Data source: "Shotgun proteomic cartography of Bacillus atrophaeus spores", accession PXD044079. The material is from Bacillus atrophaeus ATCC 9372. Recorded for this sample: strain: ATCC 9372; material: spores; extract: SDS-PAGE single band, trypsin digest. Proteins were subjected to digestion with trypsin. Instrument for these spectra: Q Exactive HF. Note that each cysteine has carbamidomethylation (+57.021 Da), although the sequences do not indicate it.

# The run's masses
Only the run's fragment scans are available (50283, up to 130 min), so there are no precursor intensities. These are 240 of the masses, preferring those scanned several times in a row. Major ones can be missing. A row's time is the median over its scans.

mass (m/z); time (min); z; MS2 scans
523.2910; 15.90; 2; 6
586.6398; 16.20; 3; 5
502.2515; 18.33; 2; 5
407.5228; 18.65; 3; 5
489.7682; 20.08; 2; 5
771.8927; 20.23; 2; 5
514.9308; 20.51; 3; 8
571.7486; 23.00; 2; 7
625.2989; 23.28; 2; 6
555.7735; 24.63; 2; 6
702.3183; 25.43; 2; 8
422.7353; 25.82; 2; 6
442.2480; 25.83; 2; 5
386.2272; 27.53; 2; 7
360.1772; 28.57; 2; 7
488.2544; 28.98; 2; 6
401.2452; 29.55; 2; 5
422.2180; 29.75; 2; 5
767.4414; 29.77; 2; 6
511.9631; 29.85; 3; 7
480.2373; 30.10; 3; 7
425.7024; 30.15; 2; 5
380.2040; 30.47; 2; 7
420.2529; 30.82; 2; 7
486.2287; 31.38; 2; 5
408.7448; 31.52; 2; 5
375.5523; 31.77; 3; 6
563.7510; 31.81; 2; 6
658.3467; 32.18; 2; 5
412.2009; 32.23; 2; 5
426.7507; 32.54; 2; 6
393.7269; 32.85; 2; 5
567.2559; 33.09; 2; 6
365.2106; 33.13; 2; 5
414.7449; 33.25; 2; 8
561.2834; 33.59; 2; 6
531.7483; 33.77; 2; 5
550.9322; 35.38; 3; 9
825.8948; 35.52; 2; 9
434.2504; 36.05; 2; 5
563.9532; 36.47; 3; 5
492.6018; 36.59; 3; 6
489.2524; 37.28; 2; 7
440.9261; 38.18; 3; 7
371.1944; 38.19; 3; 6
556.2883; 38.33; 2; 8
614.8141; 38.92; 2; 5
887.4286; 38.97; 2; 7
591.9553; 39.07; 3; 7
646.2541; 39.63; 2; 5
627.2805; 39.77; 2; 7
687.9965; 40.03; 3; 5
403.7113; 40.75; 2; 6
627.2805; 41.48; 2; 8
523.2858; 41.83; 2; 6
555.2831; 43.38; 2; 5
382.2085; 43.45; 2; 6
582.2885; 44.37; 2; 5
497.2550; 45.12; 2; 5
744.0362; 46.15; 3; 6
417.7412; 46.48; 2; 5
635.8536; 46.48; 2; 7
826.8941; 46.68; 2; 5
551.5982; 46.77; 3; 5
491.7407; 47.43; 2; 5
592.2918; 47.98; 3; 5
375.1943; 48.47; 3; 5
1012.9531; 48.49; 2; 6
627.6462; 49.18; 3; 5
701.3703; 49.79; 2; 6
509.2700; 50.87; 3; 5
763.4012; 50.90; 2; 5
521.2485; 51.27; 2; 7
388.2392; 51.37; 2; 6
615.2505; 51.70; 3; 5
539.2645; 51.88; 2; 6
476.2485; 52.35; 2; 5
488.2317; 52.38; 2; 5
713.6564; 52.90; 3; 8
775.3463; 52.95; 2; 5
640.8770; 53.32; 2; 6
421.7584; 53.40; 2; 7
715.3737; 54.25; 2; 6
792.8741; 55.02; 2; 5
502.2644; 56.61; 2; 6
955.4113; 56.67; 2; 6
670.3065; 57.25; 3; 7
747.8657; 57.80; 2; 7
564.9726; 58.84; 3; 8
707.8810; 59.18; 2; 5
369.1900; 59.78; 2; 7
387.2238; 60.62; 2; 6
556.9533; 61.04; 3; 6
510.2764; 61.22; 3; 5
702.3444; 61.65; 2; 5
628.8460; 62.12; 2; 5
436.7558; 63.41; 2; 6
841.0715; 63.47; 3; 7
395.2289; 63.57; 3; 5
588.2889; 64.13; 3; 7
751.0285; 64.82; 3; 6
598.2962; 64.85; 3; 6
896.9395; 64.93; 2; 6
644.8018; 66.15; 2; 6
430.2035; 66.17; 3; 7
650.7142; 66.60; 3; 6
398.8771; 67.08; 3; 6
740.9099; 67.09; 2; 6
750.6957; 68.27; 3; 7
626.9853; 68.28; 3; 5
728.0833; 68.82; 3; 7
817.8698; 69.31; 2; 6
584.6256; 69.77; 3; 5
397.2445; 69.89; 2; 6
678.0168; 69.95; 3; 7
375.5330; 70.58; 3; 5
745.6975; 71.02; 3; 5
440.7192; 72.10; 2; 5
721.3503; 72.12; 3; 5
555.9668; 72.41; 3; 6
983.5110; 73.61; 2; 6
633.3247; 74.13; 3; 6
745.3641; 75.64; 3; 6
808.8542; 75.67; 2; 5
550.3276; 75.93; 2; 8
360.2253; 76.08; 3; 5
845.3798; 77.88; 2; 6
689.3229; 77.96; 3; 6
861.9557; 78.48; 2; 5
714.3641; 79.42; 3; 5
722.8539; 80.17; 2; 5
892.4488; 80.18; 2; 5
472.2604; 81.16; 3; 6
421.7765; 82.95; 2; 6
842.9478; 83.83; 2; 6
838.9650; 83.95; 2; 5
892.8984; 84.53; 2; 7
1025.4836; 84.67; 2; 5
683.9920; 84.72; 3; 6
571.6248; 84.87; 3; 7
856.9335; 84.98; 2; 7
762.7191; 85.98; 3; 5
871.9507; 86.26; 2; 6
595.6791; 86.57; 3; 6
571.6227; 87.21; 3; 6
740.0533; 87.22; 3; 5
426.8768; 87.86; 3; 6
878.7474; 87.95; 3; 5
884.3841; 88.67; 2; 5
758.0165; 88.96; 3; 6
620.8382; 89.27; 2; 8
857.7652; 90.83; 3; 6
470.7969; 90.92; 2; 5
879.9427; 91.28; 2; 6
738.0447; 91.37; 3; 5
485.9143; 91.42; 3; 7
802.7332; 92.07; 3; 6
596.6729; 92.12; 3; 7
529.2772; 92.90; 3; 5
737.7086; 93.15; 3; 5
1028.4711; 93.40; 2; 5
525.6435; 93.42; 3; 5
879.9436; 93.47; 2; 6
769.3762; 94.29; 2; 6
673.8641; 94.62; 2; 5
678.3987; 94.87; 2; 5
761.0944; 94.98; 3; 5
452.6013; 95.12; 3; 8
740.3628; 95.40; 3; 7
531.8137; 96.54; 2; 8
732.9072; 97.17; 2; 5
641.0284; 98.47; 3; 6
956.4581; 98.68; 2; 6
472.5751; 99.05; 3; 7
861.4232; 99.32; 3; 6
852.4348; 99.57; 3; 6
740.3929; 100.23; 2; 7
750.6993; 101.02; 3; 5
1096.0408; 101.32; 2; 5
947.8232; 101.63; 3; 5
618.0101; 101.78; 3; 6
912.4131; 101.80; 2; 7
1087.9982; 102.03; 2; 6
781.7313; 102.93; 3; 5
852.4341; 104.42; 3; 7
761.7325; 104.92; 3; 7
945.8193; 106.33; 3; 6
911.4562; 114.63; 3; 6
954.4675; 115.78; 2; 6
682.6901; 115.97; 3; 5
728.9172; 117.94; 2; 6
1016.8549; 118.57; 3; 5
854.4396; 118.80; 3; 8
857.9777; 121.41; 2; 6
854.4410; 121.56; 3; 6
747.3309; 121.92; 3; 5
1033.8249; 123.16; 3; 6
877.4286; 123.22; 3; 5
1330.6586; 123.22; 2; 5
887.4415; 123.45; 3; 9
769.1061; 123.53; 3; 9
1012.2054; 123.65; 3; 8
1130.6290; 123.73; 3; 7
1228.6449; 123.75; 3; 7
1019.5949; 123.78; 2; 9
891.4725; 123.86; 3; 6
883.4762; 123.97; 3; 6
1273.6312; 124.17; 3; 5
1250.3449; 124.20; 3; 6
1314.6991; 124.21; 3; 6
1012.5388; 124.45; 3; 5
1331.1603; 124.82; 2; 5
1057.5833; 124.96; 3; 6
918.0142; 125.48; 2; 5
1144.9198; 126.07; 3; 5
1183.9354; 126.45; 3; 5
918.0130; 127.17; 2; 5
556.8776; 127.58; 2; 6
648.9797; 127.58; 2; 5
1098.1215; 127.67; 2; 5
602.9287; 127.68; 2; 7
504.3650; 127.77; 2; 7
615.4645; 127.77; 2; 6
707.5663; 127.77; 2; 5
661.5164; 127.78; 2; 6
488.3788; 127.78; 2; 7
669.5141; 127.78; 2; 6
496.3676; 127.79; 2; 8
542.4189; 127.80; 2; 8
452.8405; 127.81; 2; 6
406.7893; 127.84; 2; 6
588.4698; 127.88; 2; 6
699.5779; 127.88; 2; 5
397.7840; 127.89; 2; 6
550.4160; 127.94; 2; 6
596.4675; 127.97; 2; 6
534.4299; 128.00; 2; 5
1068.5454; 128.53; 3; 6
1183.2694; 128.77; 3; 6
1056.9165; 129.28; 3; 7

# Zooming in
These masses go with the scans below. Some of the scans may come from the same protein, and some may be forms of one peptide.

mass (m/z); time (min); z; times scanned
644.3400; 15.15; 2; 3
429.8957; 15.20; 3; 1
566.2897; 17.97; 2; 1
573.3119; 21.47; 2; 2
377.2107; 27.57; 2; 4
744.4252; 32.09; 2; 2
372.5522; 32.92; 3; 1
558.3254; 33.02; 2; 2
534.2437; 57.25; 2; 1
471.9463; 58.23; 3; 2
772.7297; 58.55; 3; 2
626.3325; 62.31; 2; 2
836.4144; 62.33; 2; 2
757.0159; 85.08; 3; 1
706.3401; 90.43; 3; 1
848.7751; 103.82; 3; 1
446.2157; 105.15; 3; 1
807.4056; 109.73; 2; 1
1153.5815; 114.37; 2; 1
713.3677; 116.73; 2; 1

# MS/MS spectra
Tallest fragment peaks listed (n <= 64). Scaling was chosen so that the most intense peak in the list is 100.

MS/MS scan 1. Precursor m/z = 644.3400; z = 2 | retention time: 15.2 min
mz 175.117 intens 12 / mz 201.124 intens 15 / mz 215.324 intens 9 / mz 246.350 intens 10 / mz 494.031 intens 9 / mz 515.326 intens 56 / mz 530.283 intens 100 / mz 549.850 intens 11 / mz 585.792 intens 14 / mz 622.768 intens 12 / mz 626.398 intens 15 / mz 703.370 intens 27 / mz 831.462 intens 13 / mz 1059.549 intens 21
Proposed peptide: VEPMKEEAAKR
Conf.: 0.90
Interpreted peaks: 175.117 = y1+, 703.370 = y6+, 831.462 = y7+, 1059.549 = y9+, 530.283 = y9++, 585.792 = y10-H2O++, 201.124 = a2+

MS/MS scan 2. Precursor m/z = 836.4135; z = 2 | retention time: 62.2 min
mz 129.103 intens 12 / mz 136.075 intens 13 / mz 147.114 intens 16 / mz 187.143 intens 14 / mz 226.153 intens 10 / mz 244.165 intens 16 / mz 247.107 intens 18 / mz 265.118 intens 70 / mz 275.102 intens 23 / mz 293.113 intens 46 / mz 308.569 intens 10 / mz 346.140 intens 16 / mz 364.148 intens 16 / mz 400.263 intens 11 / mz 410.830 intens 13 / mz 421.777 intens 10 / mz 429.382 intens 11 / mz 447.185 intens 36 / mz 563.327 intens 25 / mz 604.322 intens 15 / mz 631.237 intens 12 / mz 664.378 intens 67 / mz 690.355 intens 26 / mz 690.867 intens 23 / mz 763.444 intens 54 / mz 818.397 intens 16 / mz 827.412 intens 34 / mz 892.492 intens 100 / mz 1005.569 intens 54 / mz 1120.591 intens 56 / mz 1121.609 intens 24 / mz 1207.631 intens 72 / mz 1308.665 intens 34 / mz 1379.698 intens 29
Proposed peptide: EYATSDIEVTYRPK
Conf.: 0.99
Interpreted peaks: 147.114 = y1+, 244.165 = y2+, 400.263 = y3+, 563.327 = y4+, 664.378 = y5+, 763.444 = y6+, 892.492 = y7+, 1005.569 = y8+, 1120.591 = y9+, 1207.631 = y10+, 604.322 = y10++, 1308.665 = y11+, 1379.698 = y12+, 690.355 = y12++, 293.113 = b2+, 364.148 = b3+, 129.103 = y1-H2O+, 226.153 = y2-H2O+, 275.102 = b2-H2O+, 346.140 = b3-H2O+, 447.185 = b4-H2O+, 265.118 = a2+, 827.412 = p-H2O++, 136.075 = Imm-Y

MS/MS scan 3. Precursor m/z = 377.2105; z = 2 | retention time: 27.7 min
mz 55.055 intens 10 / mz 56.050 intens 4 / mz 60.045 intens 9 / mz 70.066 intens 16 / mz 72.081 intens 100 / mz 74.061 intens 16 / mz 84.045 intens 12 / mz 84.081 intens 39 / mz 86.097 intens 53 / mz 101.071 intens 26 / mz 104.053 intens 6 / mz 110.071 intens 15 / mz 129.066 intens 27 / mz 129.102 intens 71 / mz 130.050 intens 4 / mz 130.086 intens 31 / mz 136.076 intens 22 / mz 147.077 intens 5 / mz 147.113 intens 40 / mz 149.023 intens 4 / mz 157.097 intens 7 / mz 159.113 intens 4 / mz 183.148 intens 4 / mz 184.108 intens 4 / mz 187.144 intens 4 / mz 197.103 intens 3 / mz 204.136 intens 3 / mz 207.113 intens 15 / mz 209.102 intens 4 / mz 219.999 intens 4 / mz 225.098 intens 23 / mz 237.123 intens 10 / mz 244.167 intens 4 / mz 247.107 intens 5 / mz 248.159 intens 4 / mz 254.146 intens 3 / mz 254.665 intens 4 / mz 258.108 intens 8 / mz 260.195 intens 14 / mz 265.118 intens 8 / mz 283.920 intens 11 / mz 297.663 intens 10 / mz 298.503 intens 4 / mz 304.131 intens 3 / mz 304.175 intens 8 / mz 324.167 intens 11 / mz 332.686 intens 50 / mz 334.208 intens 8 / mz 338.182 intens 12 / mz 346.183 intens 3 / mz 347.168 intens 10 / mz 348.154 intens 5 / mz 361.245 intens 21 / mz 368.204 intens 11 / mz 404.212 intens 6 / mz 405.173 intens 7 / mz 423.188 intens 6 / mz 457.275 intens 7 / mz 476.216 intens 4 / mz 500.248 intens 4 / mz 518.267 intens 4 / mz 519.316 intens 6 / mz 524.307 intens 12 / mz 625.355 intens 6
Proposed peptide: AGTYTIK
Conf.: 0.99
Interpreted peaks: 147.113 = y1+, 260.195 = y2+, 361.245 = y3+, 524.307 = y4+, 625.355 = y5+, 129.066 = b2+, 129.102 = y1-H2O+, 130.086 = y1-NH3+, 254.146 = y4-NH3++, 304.175 = y5-H2O++, 332.686 = y6-H2O++, 476.216 = b5-H2O+, 101.071 = a2+, 368.204 = p-H2O++, 423.188 = internal GTYT, 74.061 = Imm-T, 84.081 = Imm-K-NH3, 86.097 = Imm-L/I, 136.076 = Imm-Y

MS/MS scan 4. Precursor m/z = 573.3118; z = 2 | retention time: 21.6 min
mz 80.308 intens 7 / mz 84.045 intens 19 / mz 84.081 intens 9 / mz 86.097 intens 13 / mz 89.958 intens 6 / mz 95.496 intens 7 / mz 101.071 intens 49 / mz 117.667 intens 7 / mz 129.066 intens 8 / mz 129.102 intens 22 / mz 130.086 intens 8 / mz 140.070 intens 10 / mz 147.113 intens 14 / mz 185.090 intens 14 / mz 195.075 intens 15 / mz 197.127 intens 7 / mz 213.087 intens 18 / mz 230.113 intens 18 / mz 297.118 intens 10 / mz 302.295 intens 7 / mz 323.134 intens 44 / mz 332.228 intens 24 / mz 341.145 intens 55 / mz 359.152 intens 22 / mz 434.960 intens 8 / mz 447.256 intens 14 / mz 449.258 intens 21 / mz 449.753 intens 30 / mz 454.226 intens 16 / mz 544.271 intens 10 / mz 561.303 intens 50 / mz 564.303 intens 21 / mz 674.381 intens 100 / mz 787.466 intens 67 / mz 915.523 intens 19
Proposed peptide: ETQILNDGKK
Conf.: 0.99
Interpreted peaks: 147.113 = y1+, 332.228 = y3+, 447.256 = y4+, 561.303 = y5+, 674.381 = y6+, 787.466 = y7+, 915.523 = y8+, 359.152 = b3+, 129.102 = y1-H2O+, 130.086 = y1-NH3+, 544.271 = y5-NH3+, 449.258 = y8-H2O++, 449.753 = y8-NH3++, 213.087 = b2-H2O+, 341.145 = b3-H2O+, 454.226 = b4-H2O+, 564.303 = p-H2O++, 230.113 = internal TQ, 84.045 = Imm-E-H2O, 84.081 = Imm-K-NH3, 86.097 = Imm-L/I, 101.071 = Imm-Q

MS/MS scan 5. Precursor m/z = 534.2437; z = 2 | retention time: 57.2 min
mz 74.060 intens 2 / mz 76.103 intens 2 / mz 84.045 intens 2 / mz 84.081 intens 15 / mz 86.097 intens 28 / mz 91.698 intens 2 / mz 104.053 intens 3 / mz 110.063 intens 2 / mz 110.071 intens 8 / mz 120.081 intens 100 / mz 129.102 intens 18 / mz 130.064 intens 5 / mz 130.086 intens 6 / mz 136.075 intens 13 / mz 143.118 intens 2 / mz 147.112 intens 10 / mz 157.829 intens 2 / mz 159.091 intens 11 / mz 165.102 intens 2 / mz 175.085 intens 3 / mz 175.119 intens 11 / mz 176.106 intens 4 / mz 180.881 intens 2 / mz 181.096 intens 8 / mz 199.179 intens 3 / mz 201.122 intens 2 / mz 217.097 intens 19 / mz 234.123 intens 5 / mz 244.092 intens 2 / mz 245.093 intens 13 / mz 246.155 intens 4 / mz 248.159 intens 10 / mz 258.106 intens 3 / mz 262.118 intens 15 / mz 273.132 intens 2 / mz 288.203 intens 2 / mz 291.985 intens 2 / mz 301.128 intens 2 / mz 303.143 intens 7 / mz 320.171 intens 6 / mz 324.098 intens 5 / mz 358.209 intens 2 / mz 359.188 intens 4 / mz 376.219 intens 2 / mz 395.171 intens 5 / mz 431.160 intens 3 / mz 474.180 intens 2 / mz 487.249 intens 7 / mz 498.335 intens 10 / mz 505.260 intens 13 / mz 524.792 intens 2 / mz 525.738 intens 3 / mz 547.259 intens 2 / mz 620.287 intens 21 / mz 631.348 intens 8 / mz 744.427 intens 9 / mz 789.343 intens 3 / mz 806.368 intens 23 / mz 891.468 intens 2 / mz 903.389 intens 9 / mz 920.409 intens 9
Proposed peptide: FNWDEQTK
Conf.: 0.99
Interpreted peaks: 147.112 = y1+, 248.159 = y2+, 376.219 = y3+, 505.260 = y4+, 620.287 = y5+, 806.368 = y6+, 920.409 = y7+, 262.118 = b2+, 129.102 = y1-H2O+, 130.086 = y1-NH3+, 358.209 = y3-H2O+, 359.188 = y3-NH3+, 487.249 = y4-H2O+, 789.343 = y6-NH3+, 395.171 = y6-NH3++, 903.389 = y7-NH3+, 245.093 = b2-NH3+, 234.123 = a2+, 258.106 = internal EQ, 273.132 = internal NW-CO, 301.128 = internal NW, 474.180 = internal DEQT, 74.060 = Imm-T, 84.045 = Imm-E-H2O, 84.081 = Imm-K-NH3, 120.081 = Imm-F, 159.091 = Imm-W

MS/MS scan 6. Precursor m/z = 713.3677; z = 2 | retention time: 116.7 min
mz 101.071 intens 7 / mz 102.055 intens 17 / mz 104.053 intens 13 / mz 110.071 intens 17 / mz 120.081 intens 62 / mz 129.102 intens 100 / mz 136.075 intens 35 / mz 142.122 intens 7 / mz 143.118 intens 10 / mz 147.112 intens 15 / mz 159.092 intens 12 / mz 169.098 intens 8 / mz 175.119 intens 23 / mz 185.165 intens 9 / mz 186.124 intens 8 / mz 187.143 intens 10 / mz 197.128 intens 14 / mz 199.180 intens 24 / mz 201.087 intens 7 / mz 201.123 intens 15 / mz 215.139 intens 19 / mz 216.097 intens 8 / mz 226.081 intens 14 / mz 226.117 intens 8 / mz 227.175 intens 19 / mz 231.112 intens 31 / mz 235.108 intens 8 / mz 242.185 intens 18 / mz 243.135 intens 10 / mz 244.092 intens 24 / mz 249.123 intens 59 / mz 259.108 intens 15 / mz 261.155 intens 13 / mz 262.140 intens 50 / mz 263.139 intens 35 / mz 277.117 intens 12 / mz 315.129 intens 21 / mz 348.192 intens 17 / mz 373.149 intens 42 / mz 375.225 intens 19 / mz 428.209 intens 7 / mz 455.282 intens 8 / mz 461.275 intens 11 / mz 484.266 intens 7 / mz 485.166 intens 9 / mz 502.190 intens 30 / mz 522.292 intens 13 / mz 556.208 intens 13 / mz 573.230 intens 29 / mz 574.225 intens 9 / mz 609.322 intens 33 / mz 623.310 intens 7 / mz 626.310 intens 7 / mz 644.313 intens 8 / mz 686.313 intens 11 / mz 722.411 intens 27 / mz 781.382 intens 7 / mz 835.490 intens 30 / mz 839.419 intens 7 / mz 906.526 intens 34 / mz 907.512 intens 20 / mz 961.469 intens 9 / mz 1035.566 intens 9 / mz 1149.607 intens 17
Proposed peptide: EFNEALLSFLKD
Conf.: 0.99
Interpreted peaks: 262.140 = y2+, 375.225 = y3+, 522.292 = y4+, 609.322 = y5+, 722.411 = y6+, 835.490 = y7+, 906.526 = y8+, 1035.566 = y9+, 1149.607 = y10+, 277.117 = b2+, 259.108 = b2-H2O+, 373.149 = b3-H2O+, 502.190 = b4-H2O+, 573.230 = b5-H2O+, 686.313 = b6-H2O+, 102.055 = a1+, 249.123 = a2+, 199.180 = internal LL-CO, 201.087 = internal EA, 201.123 = internal LS, 216.097 = internal NE-CO, 226.081 = internal NE-H2O, 227.175 = internal LL, 235.108 = internal SF, 242.185 = internal LK, 244.092 = internal NE, 315.129 = internal NEA, 348.192 = internal LSF, 428.209 = internal NEAL, 461.275 = internal LLSF, 120.081 = Imm-F

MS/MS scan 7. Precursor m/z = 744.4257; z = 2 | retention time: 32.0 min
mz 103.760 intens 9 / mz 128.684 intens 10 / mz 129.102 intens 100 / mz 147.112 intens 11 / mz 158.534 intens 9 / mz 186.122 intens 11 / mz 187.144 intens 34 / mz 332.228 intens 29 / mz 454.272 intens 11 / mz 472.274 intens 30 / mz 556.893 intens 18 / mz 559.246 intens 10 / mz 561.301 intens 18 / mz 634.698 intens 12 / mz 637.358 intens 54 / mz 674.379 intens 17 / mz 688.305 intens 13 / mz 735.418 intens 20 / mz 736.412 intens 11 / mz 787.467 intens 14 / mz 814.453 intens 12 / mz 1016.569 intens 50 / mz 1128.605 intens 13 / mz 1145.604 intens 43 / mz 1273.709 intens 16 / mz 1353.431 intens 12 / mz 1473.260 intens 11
Relative to scan 4, this peptide measures about 342.23 Da heavier. Shared peaks include that scan's y1+, y3+, y5+, y6+ and y7+.
Proposed peptide: TLKETQILNDGKK
Conf.: 0.99
Interpreted peaks: 147.112 = y1+, 332.228 = y3+, 561.301 = y5+, 674.379 = y6+, 787.467 = y7+, 1016.569 = y9+, 1145.604 = y10+, 1273.709 = y11+, 637.358 = y11++, 472.274 = b4+, 814.453 = b7+, 129.102 = y1-H2O+, 1128.605 = y10-NH3+, 454.272 = b4-H2O+, 187.144 = a2+, 735.418 = p-H2O++, 186.122 = internal GK

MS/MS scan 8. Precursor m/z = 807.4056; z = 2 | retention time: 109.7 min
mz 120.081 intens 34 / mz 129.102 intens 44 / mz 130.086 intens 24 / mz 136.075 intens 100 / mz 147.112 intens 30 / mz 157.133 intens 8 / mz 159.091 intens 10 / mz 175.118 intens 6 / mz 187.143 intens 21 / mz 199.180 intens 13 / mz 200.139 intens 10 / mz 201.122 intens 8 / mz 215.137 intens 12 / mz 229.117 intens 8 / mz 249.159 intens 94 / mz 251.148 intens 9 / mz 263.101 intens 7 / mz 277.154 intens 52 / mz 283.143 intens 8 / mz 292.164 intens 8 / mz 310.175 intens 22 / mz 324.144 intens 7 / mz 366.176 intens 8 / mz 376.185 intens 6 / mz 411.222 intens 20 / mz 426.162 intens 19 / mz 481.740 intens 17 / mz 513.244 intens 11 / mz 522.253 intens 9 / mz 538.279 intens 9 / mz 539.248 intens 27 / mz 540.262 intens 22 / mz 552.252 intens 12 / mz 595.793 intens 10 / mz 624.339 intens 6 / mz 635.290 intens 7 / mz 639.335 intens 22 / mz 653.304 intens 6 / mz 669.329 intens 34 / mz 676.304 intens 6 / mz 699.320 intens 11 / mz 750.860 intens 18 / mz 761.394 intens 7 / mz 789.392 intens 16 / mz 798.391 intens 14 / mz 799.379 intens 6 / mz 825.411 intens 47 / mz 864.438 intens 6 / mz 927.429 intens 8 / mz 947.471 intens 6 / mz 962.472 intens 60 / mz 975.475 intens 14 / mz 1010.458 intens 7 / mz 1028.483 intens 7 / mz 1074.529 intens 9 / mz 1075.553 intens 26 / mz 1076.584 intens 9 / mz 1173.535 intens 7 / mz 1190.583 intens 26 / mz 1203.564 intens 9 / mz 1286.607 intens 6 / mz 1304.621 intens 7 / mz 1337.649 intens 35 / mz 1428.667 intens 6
Proposed peptide: LYFDIHWVETYK
Conf.: 0.99
Interpreted peaks: 147.112 = y1+, 310.175 = y2+, 411.222 = y3+, 540.262 = y4+, 639.335 = y5+, 825.411 = y6+, 962.472 = y7+, 481.740 = y7++, 1075.553 = y8+, 538.279 = y8++, 1190.583 = y9+, 595.793 = y9++, 1337.649 = y10+, 669.329 = y10++, 750.860 = y11++, 277.154 = b2+, 539.248 = b4+, 789.392 = b6+, 975.475 = b7+, 1074.529 = b8+, 1203.564 = b9+, 1304.621 = b10+, 129.102 = y1-H2O+, 130.086 = y1-NH3+, 292.164 = y2-H2O+, 522.253 = y4-H2O+, 1286.607 = b10-H2O+, 249.159 = a2+, 761.394 = a6+, 947.471 = a7+, 798.391 = p-H2O++, 201.122 = internal DI-CO, 229.117 = internal DI, 251.148 = internal IH, 263.101 = internal FD, 324.144 = internal HW, 366.176 = internal DIH, 376.185 = internal FDI, 426.162 = internal YFD, 513.244 = internal FDIH, 552.252 = internal DIHW, 120.081 = Imm-F, 136.075 = Imm-Y, 159.091 = Imm-W

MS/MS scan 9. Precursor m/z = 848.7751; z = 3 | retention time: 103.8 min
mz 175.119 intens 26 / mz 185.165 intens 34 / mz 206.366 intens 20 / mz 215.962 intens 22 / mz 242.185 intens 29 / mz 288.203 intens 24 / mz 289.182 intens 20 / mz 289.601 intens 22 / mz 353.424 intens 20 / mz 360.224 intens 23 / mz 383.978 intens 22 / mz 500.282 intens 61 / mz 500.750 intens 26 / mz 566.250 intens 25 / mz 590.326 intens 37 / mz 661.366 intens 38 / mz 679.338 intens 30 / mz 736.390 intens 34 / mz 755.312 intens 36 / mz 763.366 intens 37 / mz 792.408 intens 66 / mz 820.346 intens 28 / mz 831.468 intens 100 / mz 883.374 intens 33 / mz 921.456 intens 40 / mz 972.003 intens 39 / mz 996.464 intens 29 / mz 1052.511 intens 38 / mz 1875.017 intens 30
Proposed peptide: no confident match

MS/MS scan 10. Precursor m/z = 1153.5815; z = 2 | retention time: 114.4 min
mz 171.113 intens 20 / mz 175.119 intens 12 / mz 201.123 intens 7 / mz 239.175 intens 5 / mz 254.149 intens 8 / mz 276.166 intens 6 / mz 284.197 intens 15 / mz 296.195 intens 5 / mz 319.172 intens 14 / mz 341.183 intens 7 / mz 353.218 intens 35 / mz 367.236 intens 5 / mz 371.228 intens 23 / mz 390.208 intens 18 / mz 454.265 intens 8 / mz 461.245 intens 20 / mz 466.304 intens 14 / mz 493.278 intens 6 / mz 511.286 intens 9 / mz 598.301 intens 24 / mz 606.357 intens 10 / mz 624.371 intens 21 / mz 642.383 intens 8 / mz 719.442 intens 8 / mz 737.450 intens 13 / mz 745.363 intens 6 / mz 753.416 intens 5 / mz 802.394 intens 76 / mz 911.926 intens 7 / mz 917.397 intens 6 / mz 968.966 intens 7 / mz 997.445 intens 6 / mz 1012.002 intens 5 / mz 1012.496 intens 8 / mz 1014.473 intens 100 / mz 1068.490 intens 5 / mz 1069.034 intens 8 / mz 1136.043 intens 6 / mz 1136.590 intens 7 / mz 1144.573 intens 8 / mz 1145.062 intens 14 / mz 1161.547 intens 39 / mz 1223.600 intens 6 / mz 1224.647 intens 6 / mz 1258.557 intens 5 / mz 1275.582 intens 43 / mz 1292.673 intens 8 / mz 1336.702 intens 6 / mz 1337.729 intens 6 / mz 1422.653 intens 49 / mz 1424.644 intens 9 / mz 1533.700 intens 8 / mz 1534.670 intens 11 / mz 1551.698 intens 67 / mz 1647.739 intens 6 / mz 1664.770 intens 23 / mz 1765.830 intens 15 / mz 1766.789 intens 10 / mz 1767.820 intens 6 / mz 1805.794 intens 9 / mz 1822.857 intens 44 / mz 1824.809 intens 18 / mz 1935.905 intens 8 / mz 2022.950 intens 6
Proposed peptide: AVLSLGTIEFNFPDGFHANTR
Conf.: 0.99
Interpreted peaks: 175.119 = y1+, 276.166 = y2+, 390.208 = y3+, 461.245 = y4+, 598.301 = y5+, 745.363 = y6+, 802.394 = y7+, 1014.473 = y9+, 1161.547 = y10+, 1275.582 = y11+, 1422.653 = y12+, 1551.698 = y13+, 1664.770 = y14+, 1765.830 = y15+, 1822.857 = y16+, 911.926 = y16++, 2022.950 = y18+, 171.113 = b2+, 284.197 = b3+, 371.228 = b4+, 642.383 = b7+, 1292.673 = b12+, 997.445 = y9-NH3+, 1258.557 = y11-NH3+, 1533.700 = y13-H2O+, 1534.670 = y13-NH3+, 1647.739 = y14-NH3+, 353.218 = b4-H2O+, 466.304 = b5-H2O+, 624.371 = b7-H2O+, 737.450 = b8-H2O+, 1144.573 = p-H2O++, 1145.062 = p-NH3++, 201.123 = internal LS

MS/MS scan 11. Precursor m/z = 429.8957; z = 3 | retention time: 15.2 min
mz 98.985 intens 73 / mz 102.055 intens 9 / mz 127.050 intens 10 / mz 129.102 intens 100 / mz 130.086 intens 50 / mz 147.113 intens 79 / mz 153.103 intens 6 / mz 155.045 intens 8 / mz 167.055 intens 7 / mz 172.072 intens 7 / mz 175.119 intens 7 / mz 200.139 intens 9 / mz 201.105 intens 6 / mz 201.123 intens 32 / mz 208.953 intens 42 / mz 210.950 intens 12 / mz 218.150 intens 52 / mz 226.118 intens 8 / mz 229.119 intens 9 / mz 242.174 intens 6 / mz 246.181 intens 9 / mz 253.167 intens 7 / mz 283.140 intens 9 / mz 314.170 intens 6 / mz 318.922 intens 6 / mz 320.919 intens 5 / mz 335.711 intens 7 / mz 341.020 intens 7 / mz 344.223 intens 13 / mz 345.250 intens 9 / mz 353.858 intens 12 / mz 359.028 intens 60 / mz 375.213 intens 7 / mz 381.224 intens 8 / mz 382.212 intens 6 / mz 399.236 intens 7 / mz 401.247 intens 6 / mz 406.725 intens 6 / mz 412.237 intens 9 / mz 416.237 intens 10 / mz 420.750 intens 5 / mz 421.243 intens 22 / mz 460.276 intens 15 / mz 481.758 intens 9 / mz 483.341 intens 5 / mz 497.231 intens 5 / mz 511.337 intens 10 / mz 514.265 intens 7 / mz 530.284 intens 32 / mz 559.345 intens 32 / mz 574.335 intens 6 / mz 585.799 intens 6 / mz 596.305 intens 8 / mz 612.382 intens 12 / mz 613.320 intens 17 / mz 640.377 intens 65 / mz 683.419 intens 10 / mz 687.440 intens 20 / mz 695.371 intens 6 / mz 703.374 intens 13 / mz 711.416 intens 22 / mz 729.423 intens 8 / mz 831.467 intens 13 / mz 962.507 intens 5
Same neutral mass as scan 1, in a different charge state and at about the same time. Shared peaks include that scan's y1+, y6+, y7+ and y9++.
Proposed peptide: VEPMKEEAAKR
Conf.: 0.90
Interpreted peaks: 175.119 = y1+, 574.335 = y5+, 703.374 = y6+, 831.467 = y7+, 416.237 = y7++, 962.507 = y8+, 481.758 = y8++, 530.284 = y9++, 353.858 = y9+++, 229.119 = b2+, 585.799 = y10-H2O++, 201.123 = a2+, 102.055 = Imm-E

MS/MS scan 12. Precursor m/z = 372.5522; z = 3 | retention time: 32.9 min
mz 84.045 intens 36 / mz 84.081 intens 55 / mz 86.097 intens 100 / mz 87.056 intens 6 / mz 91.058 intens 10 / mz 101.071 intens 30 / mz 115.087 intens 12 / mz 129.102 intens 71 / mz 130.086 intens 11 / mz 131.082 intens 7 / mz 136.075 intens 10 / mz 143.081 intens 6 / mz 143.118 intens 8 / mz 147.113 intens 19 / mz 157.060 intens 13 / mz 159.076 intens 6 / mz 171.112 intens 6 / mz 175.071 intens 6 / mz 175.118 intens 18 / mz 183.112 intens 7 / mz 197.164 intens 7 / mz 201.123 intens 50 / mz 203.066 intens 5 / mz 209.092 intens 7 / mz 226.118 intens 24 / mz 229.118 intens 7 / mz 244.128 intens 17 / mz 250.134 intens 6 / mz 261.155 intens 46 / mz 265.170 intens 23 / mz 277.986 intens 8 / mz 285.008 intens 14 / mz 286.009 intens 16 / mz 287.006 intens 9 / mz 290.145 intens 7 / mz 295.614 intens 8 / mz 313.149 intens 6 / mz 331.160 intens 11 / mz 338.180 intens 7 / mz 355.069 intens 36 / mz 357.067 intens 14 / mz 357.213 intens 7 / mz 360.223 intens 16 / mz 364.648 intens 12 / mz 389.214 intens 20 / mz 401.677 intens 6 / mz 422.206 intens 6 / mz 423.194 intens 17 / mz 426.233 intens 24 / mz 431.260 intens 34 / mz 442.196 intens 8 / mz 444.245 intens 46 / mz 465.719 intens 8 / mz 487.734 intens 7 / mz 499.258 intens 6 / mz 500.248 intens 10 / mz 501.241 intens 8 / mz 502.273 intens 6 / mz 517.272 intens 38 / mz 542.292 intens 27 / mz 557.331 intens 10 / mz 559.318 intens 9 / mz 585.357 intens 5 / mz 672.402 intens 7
Proposed peptide: SDKLIQAVNK
Conf.: 0.99
Interpreted peaks: 147.113 = y1+, 261.155 = y2+, 131.082 = y2++, 360.223 = y3+, 431.260 = y4+, 559.318 = y5+, 672.402 = y6+, 203.066 = b2+, 331.160 = b3+, 444.245 = b4+, 557.331 = b5+, 129.102 = y1-H2O+, 130.086 = y1-NH3+, 244.128 = y2-NH3+, 542.292 = y5-NH3+, 313.149 = b3-H2O+, 426.233 = b4-H2O+, 175.071 = a2+, 357.213 = internal DKL, 84.045 = Imm-Q-NH3, 84.081 = Imm-K-NH3, 86.097 = Imm-L/I, 87.056 = Imm-N, 101.071 = Imm-Q

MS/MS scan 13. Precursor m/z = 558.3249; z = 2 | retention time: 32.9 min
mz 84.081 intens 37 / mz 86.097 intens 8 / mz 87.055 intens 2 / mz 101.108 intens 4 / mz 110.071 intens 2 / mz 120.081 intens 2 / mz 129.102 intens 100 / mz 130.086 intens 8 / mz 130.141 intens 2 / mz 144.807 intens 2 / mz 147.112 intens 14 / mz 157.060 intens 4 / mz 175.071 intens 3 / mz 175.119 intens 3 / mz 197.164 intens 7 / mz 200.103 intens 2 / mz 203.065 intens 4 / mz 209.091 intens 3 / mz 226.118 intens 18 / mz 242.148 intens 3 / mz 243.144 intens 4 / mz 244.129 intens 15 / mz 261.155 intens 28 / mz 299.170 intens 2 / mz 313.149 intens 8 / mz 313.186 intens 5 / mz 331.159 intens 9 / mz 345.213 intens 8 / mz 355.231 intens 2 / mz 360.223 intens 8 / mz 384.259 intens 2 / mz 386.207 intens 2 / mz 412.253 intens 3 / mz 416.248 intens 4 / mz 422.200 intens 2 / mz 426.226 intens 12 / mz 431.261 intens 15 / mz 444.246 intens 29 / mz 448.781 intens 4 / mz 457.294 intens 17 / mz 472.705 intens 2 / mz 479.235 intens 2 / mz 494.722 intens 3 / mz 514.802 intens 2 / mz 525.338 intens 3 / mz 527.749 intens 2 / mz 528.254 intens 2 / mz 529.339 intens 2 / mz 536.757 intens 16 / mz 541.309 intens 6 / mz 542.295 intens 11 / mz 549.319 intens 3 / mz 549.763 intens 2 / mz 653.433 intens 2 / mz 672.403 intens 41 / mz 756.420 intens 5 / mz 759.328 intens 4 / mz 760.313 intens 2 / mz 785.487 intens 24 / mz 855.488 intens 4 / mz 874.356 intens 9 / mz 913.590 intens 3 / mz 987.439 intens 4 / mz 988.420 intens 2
Same neutral mass as scan 12, at another charge and at about the same time. Recurring here: scan 12's b2+, b3+, b4+, y1+, y2+, y3+, y4+ and y6+.
Proposed peptide: SDKLIQAVNK
Conf.: 0.99
Interpreted peaks: 147.112 = y1+, 261.155 = y2+, 360.223 = y3+, 431.261 = y4+, 672.403 = y6+, 785.487 = y7+, 913.590 = y8+, 457.294 = y8++, 514.802 = y9++, 203.065 = b2+, 331.159 = b3+, 444.246 = b4+, 756.420 = b7+, 855.488 = b8+, 129.102 = y1-H2O+, 130.086 = y1-NH3+, 243.144 = y2-H2O+, 244.129 = y2-NH3+, 542.295 = y5-NH3+, 448.781 = y8-NH3++, 313.149 = b3-H2O+, 175.071 = a2+, 416.248 = a4+, 549.319 = p-H2O++, 200.103 = internal QA, 242.148 = internal IQ, 299.170 = internal QAV, 313.186 = internal IQA, 355.231 = internal LIQ, 412.253 = internal IQAV, 84.081 = Imm-K-NH3, 86.097 = Imm-L/I, 87.055 = Imm-N, 101.108 = Imm-K

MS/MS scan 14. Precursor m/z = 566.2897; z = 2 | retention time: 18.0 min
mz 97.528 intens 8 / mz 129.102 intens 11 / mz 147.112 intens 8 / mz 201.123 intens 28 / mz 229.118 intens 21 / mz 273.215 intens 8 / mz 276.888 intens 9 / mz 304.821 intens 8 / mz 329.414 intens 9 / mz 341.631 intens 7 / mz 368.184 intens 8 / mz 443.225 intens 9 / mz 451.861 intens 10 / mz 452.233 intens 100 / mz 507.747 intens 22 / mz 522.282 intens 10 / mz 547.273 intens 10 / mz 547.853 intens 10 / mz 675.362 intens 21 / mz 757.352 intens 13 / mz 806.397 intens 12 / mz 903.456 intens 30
Against scan 11, this peptide measures about 156.10 Da lighter. The peaks in common include that scan's b2+. Moved by the same mass, divided by the ion's charge: scan 11's y6+ to 547.273 (y5+ here), y7+ to 675.362 (y6+ here), y8+ to 806.397 (y7+ here), y9++ to 452.233 (y8++ here).
Proposed peptide: VEPMKEEAAK
Conf.: 0.99
Interpreted peaks: 147.112 = y1+, 547.273 = y5+, 675.362 = y6+, 806.397 = y7+, 903.456 = y8+, 452.233 = y8++, 229.118 = b2+, 129.102 = y1-H2O+, 443.225 = y8-H2O++, 507.747 = y9-H2O++, 201.123 = a2+

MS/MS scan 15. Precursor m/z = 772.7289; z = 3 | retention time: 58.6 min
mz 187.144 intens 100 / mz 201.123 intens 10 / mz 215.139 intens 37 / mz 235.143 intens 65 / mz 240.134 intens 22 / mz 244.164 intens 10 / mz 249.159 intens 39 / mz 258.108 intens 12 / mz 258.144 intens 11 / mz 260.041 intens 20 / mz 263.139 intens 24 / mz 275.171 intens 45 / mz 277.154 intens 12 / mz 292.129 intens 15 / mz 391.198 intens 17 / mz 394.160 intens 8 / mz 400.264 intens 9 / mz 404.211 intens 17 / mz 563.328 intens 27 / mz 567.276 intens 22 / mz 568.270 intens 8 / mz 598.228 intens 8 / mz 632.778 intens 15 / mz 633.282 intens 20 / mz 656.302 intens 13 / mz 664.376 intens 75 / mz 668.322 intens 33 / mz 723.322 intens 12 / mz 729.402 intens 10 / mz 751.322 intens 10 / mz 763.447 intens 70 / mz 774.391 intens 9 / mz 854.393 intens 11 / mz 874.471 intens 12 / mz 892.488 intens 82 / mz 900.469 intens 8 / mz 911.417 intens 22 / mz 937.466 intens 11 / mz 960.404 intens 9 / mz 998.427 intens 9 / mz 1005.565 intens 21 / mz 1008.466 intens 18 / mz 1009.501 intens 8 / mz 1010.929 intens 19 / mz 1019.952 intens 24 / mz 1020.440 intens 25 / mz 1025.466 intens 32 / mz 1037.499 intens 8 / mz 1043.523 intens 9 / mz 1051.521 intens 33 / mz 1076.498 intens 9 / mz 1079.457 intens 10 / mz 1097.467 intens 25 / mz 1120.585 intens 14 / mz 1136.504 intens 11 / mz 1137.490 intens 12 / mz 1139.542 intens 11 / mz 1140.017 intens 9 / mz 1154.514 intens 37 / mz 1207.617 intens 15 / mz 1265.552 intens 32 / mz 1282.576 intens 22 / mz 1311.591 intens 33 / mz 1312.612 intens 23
Against scan 2, the neutral mass is about 644.35 Da heavier. The peaks in common include that scan's y3+, y4+, y5+, y6+, y7+, y8+, y9+ and y10+. Shifted by that mass: scan 2's b2+ to 937.466 (b8+ here).
Proposed peptide: TINSTKEYATSDIEVTYRPK
Conf.: 0.99
Interpreted peaks: 244.164 = y2+, 400.264 = y3+, 563.328 = y4+, 664.376 = y5+, 763.447 = y6+, 892.488 = y7+, 1005.565 = y8+, 1120.585 = y9+, 1207.617 = y10+, 900.469 = y15++, 1051.521 = y18++, 215.139 = b2+, 774.391 = b7+, 937.466 = b8+, 1311.591 = b12+, 656.302 = b12++, 874.471 = y7-H2O+, 187.144 = a2+, 201.123 = internal VT, 240.134 = internal KE-H2O, 258.144 = internal KE
Looks chimeric with: VYQENGWTYEKQ/2 at m/z 772.85, with 263.139 = b2+, 275.171 = y2+, 391.198 = b3+, 404.211 = y3+, 567.276 = y4+, 668.322 = y5+, 911.417 = y7+, 1025.466 = y8+, 1154.514 = y9+

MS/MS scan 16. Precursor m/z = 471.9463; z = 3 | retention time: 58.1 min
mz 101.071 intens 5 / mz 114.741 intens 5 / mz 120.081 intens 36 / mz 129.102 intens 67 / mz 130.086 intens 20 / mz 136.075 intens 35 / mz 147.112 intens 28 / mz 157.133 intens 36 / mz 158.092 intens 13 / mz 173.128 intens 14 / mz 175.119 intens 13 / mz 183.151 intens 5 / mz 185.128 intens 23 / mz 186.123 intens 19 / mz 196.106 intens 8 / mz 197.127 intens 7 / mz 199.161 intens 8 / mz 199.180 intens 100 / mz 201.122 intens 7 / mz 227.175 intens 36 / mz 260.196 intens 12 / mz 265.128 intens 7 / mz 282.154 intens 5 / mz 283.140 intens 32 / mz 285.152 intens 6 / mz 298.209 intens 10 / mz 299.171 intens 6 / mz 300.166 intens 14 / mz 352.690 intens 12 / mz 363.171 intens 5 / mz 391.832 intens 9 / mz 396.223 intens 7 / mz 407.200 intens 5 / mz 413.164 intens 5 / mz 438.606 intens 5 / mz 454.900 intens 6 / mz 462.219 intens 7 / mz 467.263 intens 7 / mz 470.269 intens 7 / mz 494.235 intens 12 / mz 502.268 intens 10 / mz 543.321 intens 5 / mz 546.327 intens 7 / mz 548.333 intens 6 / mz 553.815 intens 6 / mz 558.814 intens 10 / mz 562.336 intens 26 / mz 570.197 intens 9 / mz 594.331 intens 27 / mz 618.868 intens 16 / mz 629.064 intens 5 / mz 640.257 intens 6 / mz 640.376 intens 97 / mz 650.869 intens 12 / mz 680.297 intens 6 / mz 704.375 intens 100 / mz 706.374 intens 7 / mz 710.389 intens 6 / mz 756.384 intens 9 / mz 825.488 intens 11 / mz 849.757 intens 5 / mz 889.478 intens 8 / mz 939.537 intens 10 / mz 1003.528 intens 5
Proposed peptide: LLALNGKPIATM[Oxidation]R
Conf.: 0.99
Interpreted peaks: 175.119 = y1+, 494.235 = y4+, 704.375 = y6+, 352.690 = y6++, 889.478 = y8+, 1003.528 = y9+, 502.268 = y9++, 558.814 = y10++, 594.331 = y11++, 650.869 = y12++, 227.175 = b2+, 298.209 = b3+, 158.092 = y1-NH3+, 543.321 = y5-CH4SO+, 640.376 = y6-CH4SO+, 825.488 = y8-CH4SO+, 939.537 = y9-CH4SO+, 470.269 = y9-CH4SO++, 618.868 = y12-CH4SO++, 199.180 = a2+, 285.152 = internal LNG, 299.171 = internal ALN, 300.166 = internal NGK

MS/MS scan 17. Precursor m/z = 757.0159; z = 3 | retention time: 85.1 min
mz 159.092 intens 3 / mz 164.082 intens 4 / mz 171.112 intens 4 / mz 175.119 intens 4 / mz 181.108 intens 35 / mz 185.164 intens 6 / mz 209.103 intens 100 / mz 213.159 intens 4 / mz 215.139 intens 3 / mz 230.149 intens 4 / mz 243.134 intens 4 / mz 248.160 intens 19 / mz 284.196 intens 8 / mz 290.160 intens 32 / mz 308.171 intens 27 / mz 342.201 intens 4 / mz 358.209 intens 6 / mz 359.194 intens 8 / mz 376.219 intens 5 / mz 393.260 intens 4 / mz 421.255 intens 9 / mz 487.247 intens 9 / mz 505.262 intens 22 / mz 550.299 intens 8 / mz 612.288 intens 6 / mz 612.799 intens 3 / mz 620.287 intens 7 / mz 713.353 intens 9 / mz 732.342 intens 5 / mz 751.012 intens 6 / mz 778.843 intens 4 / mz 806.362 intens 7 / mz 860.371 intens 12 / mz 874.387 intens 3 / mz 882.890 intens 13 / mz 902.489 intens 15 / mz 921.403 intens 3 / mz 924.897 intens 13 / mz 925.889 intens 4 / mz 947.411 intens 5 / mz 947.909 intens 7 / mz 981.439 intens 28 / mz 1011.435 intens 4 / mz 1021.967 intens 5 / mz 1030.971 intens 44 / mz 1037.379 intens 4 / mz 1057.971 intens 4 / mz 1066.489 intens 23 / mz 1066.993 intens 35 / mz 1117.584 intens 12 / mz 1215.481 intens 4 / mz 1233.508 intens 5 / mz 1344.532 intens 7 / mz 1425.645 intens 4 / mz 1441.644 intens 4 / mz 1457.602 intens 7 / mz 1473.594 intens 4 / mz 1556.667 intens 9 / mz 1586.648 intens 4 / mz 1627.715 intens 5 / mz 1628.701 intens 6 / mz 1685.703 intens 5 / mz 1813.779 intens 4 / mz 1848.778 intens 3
Relative to scan 5, this peptide measures about 1201.55 Da heavier. Shared peaks include that scan's y2+, y3+, y4+, y5+ and y6+.
Proposed peptide: HAVIEYMSDRFNWDEQTK
Conf.: 0.99
Interpreted peaks: 248.160 = y2+, 376.219 = y3+, 505.262 = y4+, 620.287 = y5+, 806.362 = y6+, 612.288 = y9++, 1425.645 = y11+, 1556.667 = y12+, 778.843 = y12++, 860.371 = y13++, 1848.778 = y14+, 924.897 = y14++, 981.439 = y15++, 1030.971 = y16++, 1066.489 = y17++, 209.103 = b2+, 308.171 = b3+, 421.255 = b4+, 550.299 = b5+, 713.353 = b6+, 732.342 = b12++, 882.890 = b14++, 947.411 = b15++, 1011.435 = b16++, 230.149 = y2-H2O+, 358.209 = y3-H2O+, 359.194 = y3-NH3+, 487.247 = y4-H2O+, 1021.967 = y16-H2O++, 1057.971 = y17-NH3++, 290.160 = b3-H2O+, 874.387 = b14-NH3++, 181.108 = a2+, 393.260 = a4+, 751.012 = p-H2O+++, 171.112 = internal AV, 185.164 = internal VI-CO, 213.159 = internal VI, 215.139 = internal IE-CO, 243.134 = internal IE, 284.196 = internal AVI, 342.201 = internal VIE, 159.092 = Imm-W, 947.909 = b15++ isotope, 1066.993 = y17++ isotope

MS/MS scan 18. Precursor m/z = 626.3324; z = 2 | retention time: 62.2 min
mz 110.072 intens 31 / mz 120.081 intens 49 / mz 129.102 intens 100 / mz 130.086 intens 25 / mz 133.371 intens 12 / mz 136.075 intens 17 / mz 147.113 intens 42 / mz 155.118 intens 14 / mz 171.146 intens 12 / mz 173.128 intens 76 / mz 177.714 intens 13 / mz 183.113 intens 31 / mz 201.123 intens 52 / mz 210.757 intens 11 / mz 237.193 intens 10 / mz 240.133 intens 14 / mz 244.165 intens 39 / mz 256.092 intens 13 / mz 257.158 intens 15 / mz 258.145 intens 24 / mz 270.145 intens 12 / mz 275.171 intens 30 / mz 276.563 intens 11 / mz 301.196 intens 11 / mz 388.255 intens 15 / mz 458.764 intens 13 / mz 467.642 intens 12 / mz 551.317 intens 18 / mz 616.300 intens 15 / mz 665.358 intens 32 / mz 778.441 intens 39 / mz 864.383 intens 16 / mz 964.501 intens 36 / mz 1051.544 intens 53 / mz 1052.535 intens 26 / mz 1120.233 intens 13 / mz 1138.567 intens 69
Proposed peptide: ISSGELNYIQK
Conf.: 0.99
Interpreted peaks: 147.113 = y1+, 275.171 = y2+, 388.255 = y3+, 551.317 = y4+, 665.358 = y5+, 778.441 = y6+, 964.501 = y8+, 1051.544 = y9+, 1138.567 = y10+, 201.123 = b2+, 129.102 = y1-H2O+, 130.086 = y1-NH3+, 257.158 = y2-H2O+, 258.145 = y2-NH3+, 183.113 = b2-H2O+, 270.145 = b3-H2O+, 173.128 = a2+, 136.075 = Imm-Y

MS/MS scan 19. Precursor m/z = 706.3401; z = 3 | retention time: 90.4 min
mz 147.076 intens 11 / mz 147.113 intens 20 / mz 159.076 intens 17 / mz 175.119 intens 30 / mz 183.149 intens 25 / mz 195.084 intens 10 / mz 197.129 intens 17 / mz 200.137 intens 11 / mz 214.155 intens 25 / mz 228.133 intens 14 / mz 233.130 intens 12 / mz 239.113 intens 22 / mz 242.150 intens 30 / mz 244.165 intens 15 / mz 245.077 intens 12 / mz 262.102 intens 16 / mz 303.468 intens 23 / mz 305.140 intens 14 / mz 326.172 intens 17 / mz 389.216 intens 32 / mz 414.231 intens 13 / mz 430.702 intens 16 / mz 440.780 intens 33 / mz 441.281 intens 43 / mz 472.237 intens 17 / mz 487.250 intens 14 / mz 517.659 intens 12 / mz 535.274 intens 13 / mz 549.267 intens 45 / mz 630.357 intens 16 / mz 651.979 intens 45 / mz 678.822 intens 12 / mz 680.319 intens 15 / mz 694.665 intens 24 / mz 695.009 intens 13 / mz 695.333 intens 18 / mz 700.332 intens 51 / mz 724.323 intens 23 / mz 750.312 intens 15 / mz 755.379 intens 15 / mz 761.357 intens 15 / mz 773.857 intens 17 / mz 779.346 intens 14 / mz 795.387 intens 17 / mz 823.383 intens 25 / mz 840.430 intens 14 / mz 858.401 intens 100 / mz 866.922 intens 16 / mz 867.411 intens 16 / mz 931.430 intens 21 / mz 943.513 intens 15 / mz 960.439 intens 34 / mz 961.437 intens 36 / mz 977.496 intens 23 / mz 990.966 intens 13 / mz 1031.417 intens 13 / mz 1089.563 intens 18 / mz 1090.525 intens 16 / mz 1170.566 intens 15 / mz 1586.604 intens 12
Proposed peptide: HTQHLNELLHDAVVPLDQ + a calcium ion in place of two protons (+37.947 Da) (site open)
Conf.: 0.40
Interpreted peaks: 147.076 = y1+, 262.102 = y2+, 472.237 = y4+, 239.113 = b2+, 430.702 = b7++, 487.250 = b8++, 724.323 = b12++, 773.857 = b13++, 823.383 = b14++, 245.077 = y2-NH3+, 866.922 = y15-H2O++, 867.411 = y15-NH3++, 931.430 = y16-NH3++, 535.274 = b9-NH3++, 700.332 = p-H2O+++, 326.172 = internal PLD

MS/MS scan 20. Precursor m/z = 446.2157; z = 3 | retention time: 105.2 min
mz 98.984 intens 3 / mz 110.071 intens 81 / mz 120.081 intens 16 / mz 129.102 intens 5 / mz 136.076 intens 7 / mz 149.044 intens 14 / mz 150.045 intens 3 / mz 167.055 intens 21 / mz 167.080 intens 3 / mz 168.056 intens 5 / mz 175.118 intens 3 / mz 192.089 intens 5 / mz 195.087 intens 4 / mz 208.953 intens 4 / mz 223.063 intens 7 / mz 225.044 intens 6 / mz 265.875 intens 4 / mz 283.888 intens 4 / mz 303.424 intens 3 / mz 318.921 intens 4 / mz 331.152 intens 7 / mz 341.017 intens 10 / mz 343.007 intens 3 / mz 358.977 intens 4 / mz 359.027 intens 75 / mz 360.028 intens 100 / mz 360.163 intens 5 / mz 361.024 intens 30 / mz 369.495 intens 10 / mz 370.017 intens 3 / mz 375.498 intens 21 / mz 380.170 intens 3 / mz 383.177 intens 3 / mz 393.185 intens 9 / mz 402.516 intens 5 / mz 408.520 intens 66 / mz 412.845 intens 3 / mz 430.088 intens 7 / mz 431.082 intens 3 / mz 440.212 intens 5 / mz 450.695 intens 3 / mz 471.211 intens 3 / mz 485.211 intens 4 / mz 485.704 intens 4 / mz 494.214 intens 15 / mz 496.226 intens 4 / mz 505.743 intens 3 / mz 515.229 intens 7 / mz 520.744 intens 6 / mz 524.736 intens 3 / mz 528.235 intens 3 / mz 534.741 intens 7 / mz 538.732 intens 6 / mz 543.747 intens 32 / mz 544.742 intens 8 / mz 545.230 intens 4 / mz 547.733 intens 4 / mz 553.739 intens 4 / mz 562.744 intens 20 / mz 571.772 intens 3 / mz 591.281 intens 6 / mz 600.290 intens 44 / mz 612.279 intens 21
Proposed peptide: no confident match

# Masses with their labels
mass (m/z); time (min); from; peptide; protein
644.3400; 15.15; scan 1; VEPMKEEAAKR; Glycerol-3-phosphate dehydrogenase (A0ABM5LUL1)
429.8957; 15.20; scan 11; VEPMKEEAAKR; Glycerol-3-phosphate dehydrogenase (A0ABM5LUL1)
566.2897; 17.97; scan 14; VEPMKEEAAK; Glycerol-3-phosphate dehydrogenase (A0ABM5LUL1)
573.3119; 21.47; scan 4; ETQILNDGKK; Member of the processed secretome (A0ABM5M2I9)
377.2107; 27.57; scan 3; AGTYTIK; Member of the processed secretome (A0ABM5M2I9)
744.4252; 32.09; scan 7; TLKETQILNDGKK; Member of the processed secretome (A0ABM5M2I9)
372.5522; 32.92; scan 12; SDKLIQAVNK; DNA-protecting protein, ferritin (A0ABN3ZCV6)
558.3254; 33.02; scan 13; SDKLIQAVNK; DNA-protecting protein, ferritin (A0ABN3ZCV6)
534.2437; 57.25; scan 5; FNWDEQTK; Glycerol-3-phosphate dehydrogenase (A0ABM5LUL1)
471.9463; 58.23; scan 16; LLALNGKPIATM[Oxidation]R; DNA-protecting protein, ferritin (A0ABN3ZCV6)
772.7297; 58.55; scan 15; TINSTKEYATSDIEVTYRPK; Member of the processed secretome (A0ABM5M2I9)
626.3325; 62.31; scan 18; ISSGELNYIQK; Permease (A0ABN3ZFQ2)
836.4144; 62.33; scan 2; EYATSDIEVTYRPK; Member of the processed secretome (A0ABM5M2I9)
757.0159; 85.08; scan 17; HAVIEYMSDRFNWDEQTK; Glycerol-3-phosphate dehydrogenase (A0ABM5LUL1)
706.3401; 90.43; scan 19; HTQHLNELLHDAVVPLDQ and a calcium ion in place of two protons (+37.947 Da), position not fixed by the fragments (only a guess); Glycerol-3-phosphate dehydrogenase (A0ABM5LUL1), if the peptide is right
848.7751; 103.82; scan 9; unassigned; -
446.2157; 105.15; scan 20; unassigned; -
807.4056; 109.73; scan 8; LYFDIHWVETYK; Glycerol-3-phosphate dehydrogenase (A0ABM5LUL1)
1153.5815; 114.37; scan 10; AVLSLGTIEFNFPDGFHANTR; Member of the processed secretome (A0ABM5M2I9)
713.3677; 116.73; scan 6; EFNEALLSFLKD; Bromoperoxidase (A0ABM5M079)

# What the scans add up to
- Scans 1, 5, 8, 11, 14 and 17: 5 peptides of Glycerol-3-phosphate dehydrogenase (BATR1942_02250, A0ABM5LUL1). These scans cover residues 462-472 and 505-534 of its 554 residues. Scan 19 may belong here too.
- Scans 2, 3, 4, 7, 10 and 15: 6 peptides of Member of the processed secretome (BATR1942_16815, A0ABM5M2I9). These scans cover residues 38-78, 85-97 and 124-130 of its 153 residues.
- Scans 12, 13 and 16: 2 peptides of DNA-protecting protein, ferritin (BATR1942_13110, A0ABN3ZCV6). These scans cover residues 2-11 and 60-72 of its 145 residues.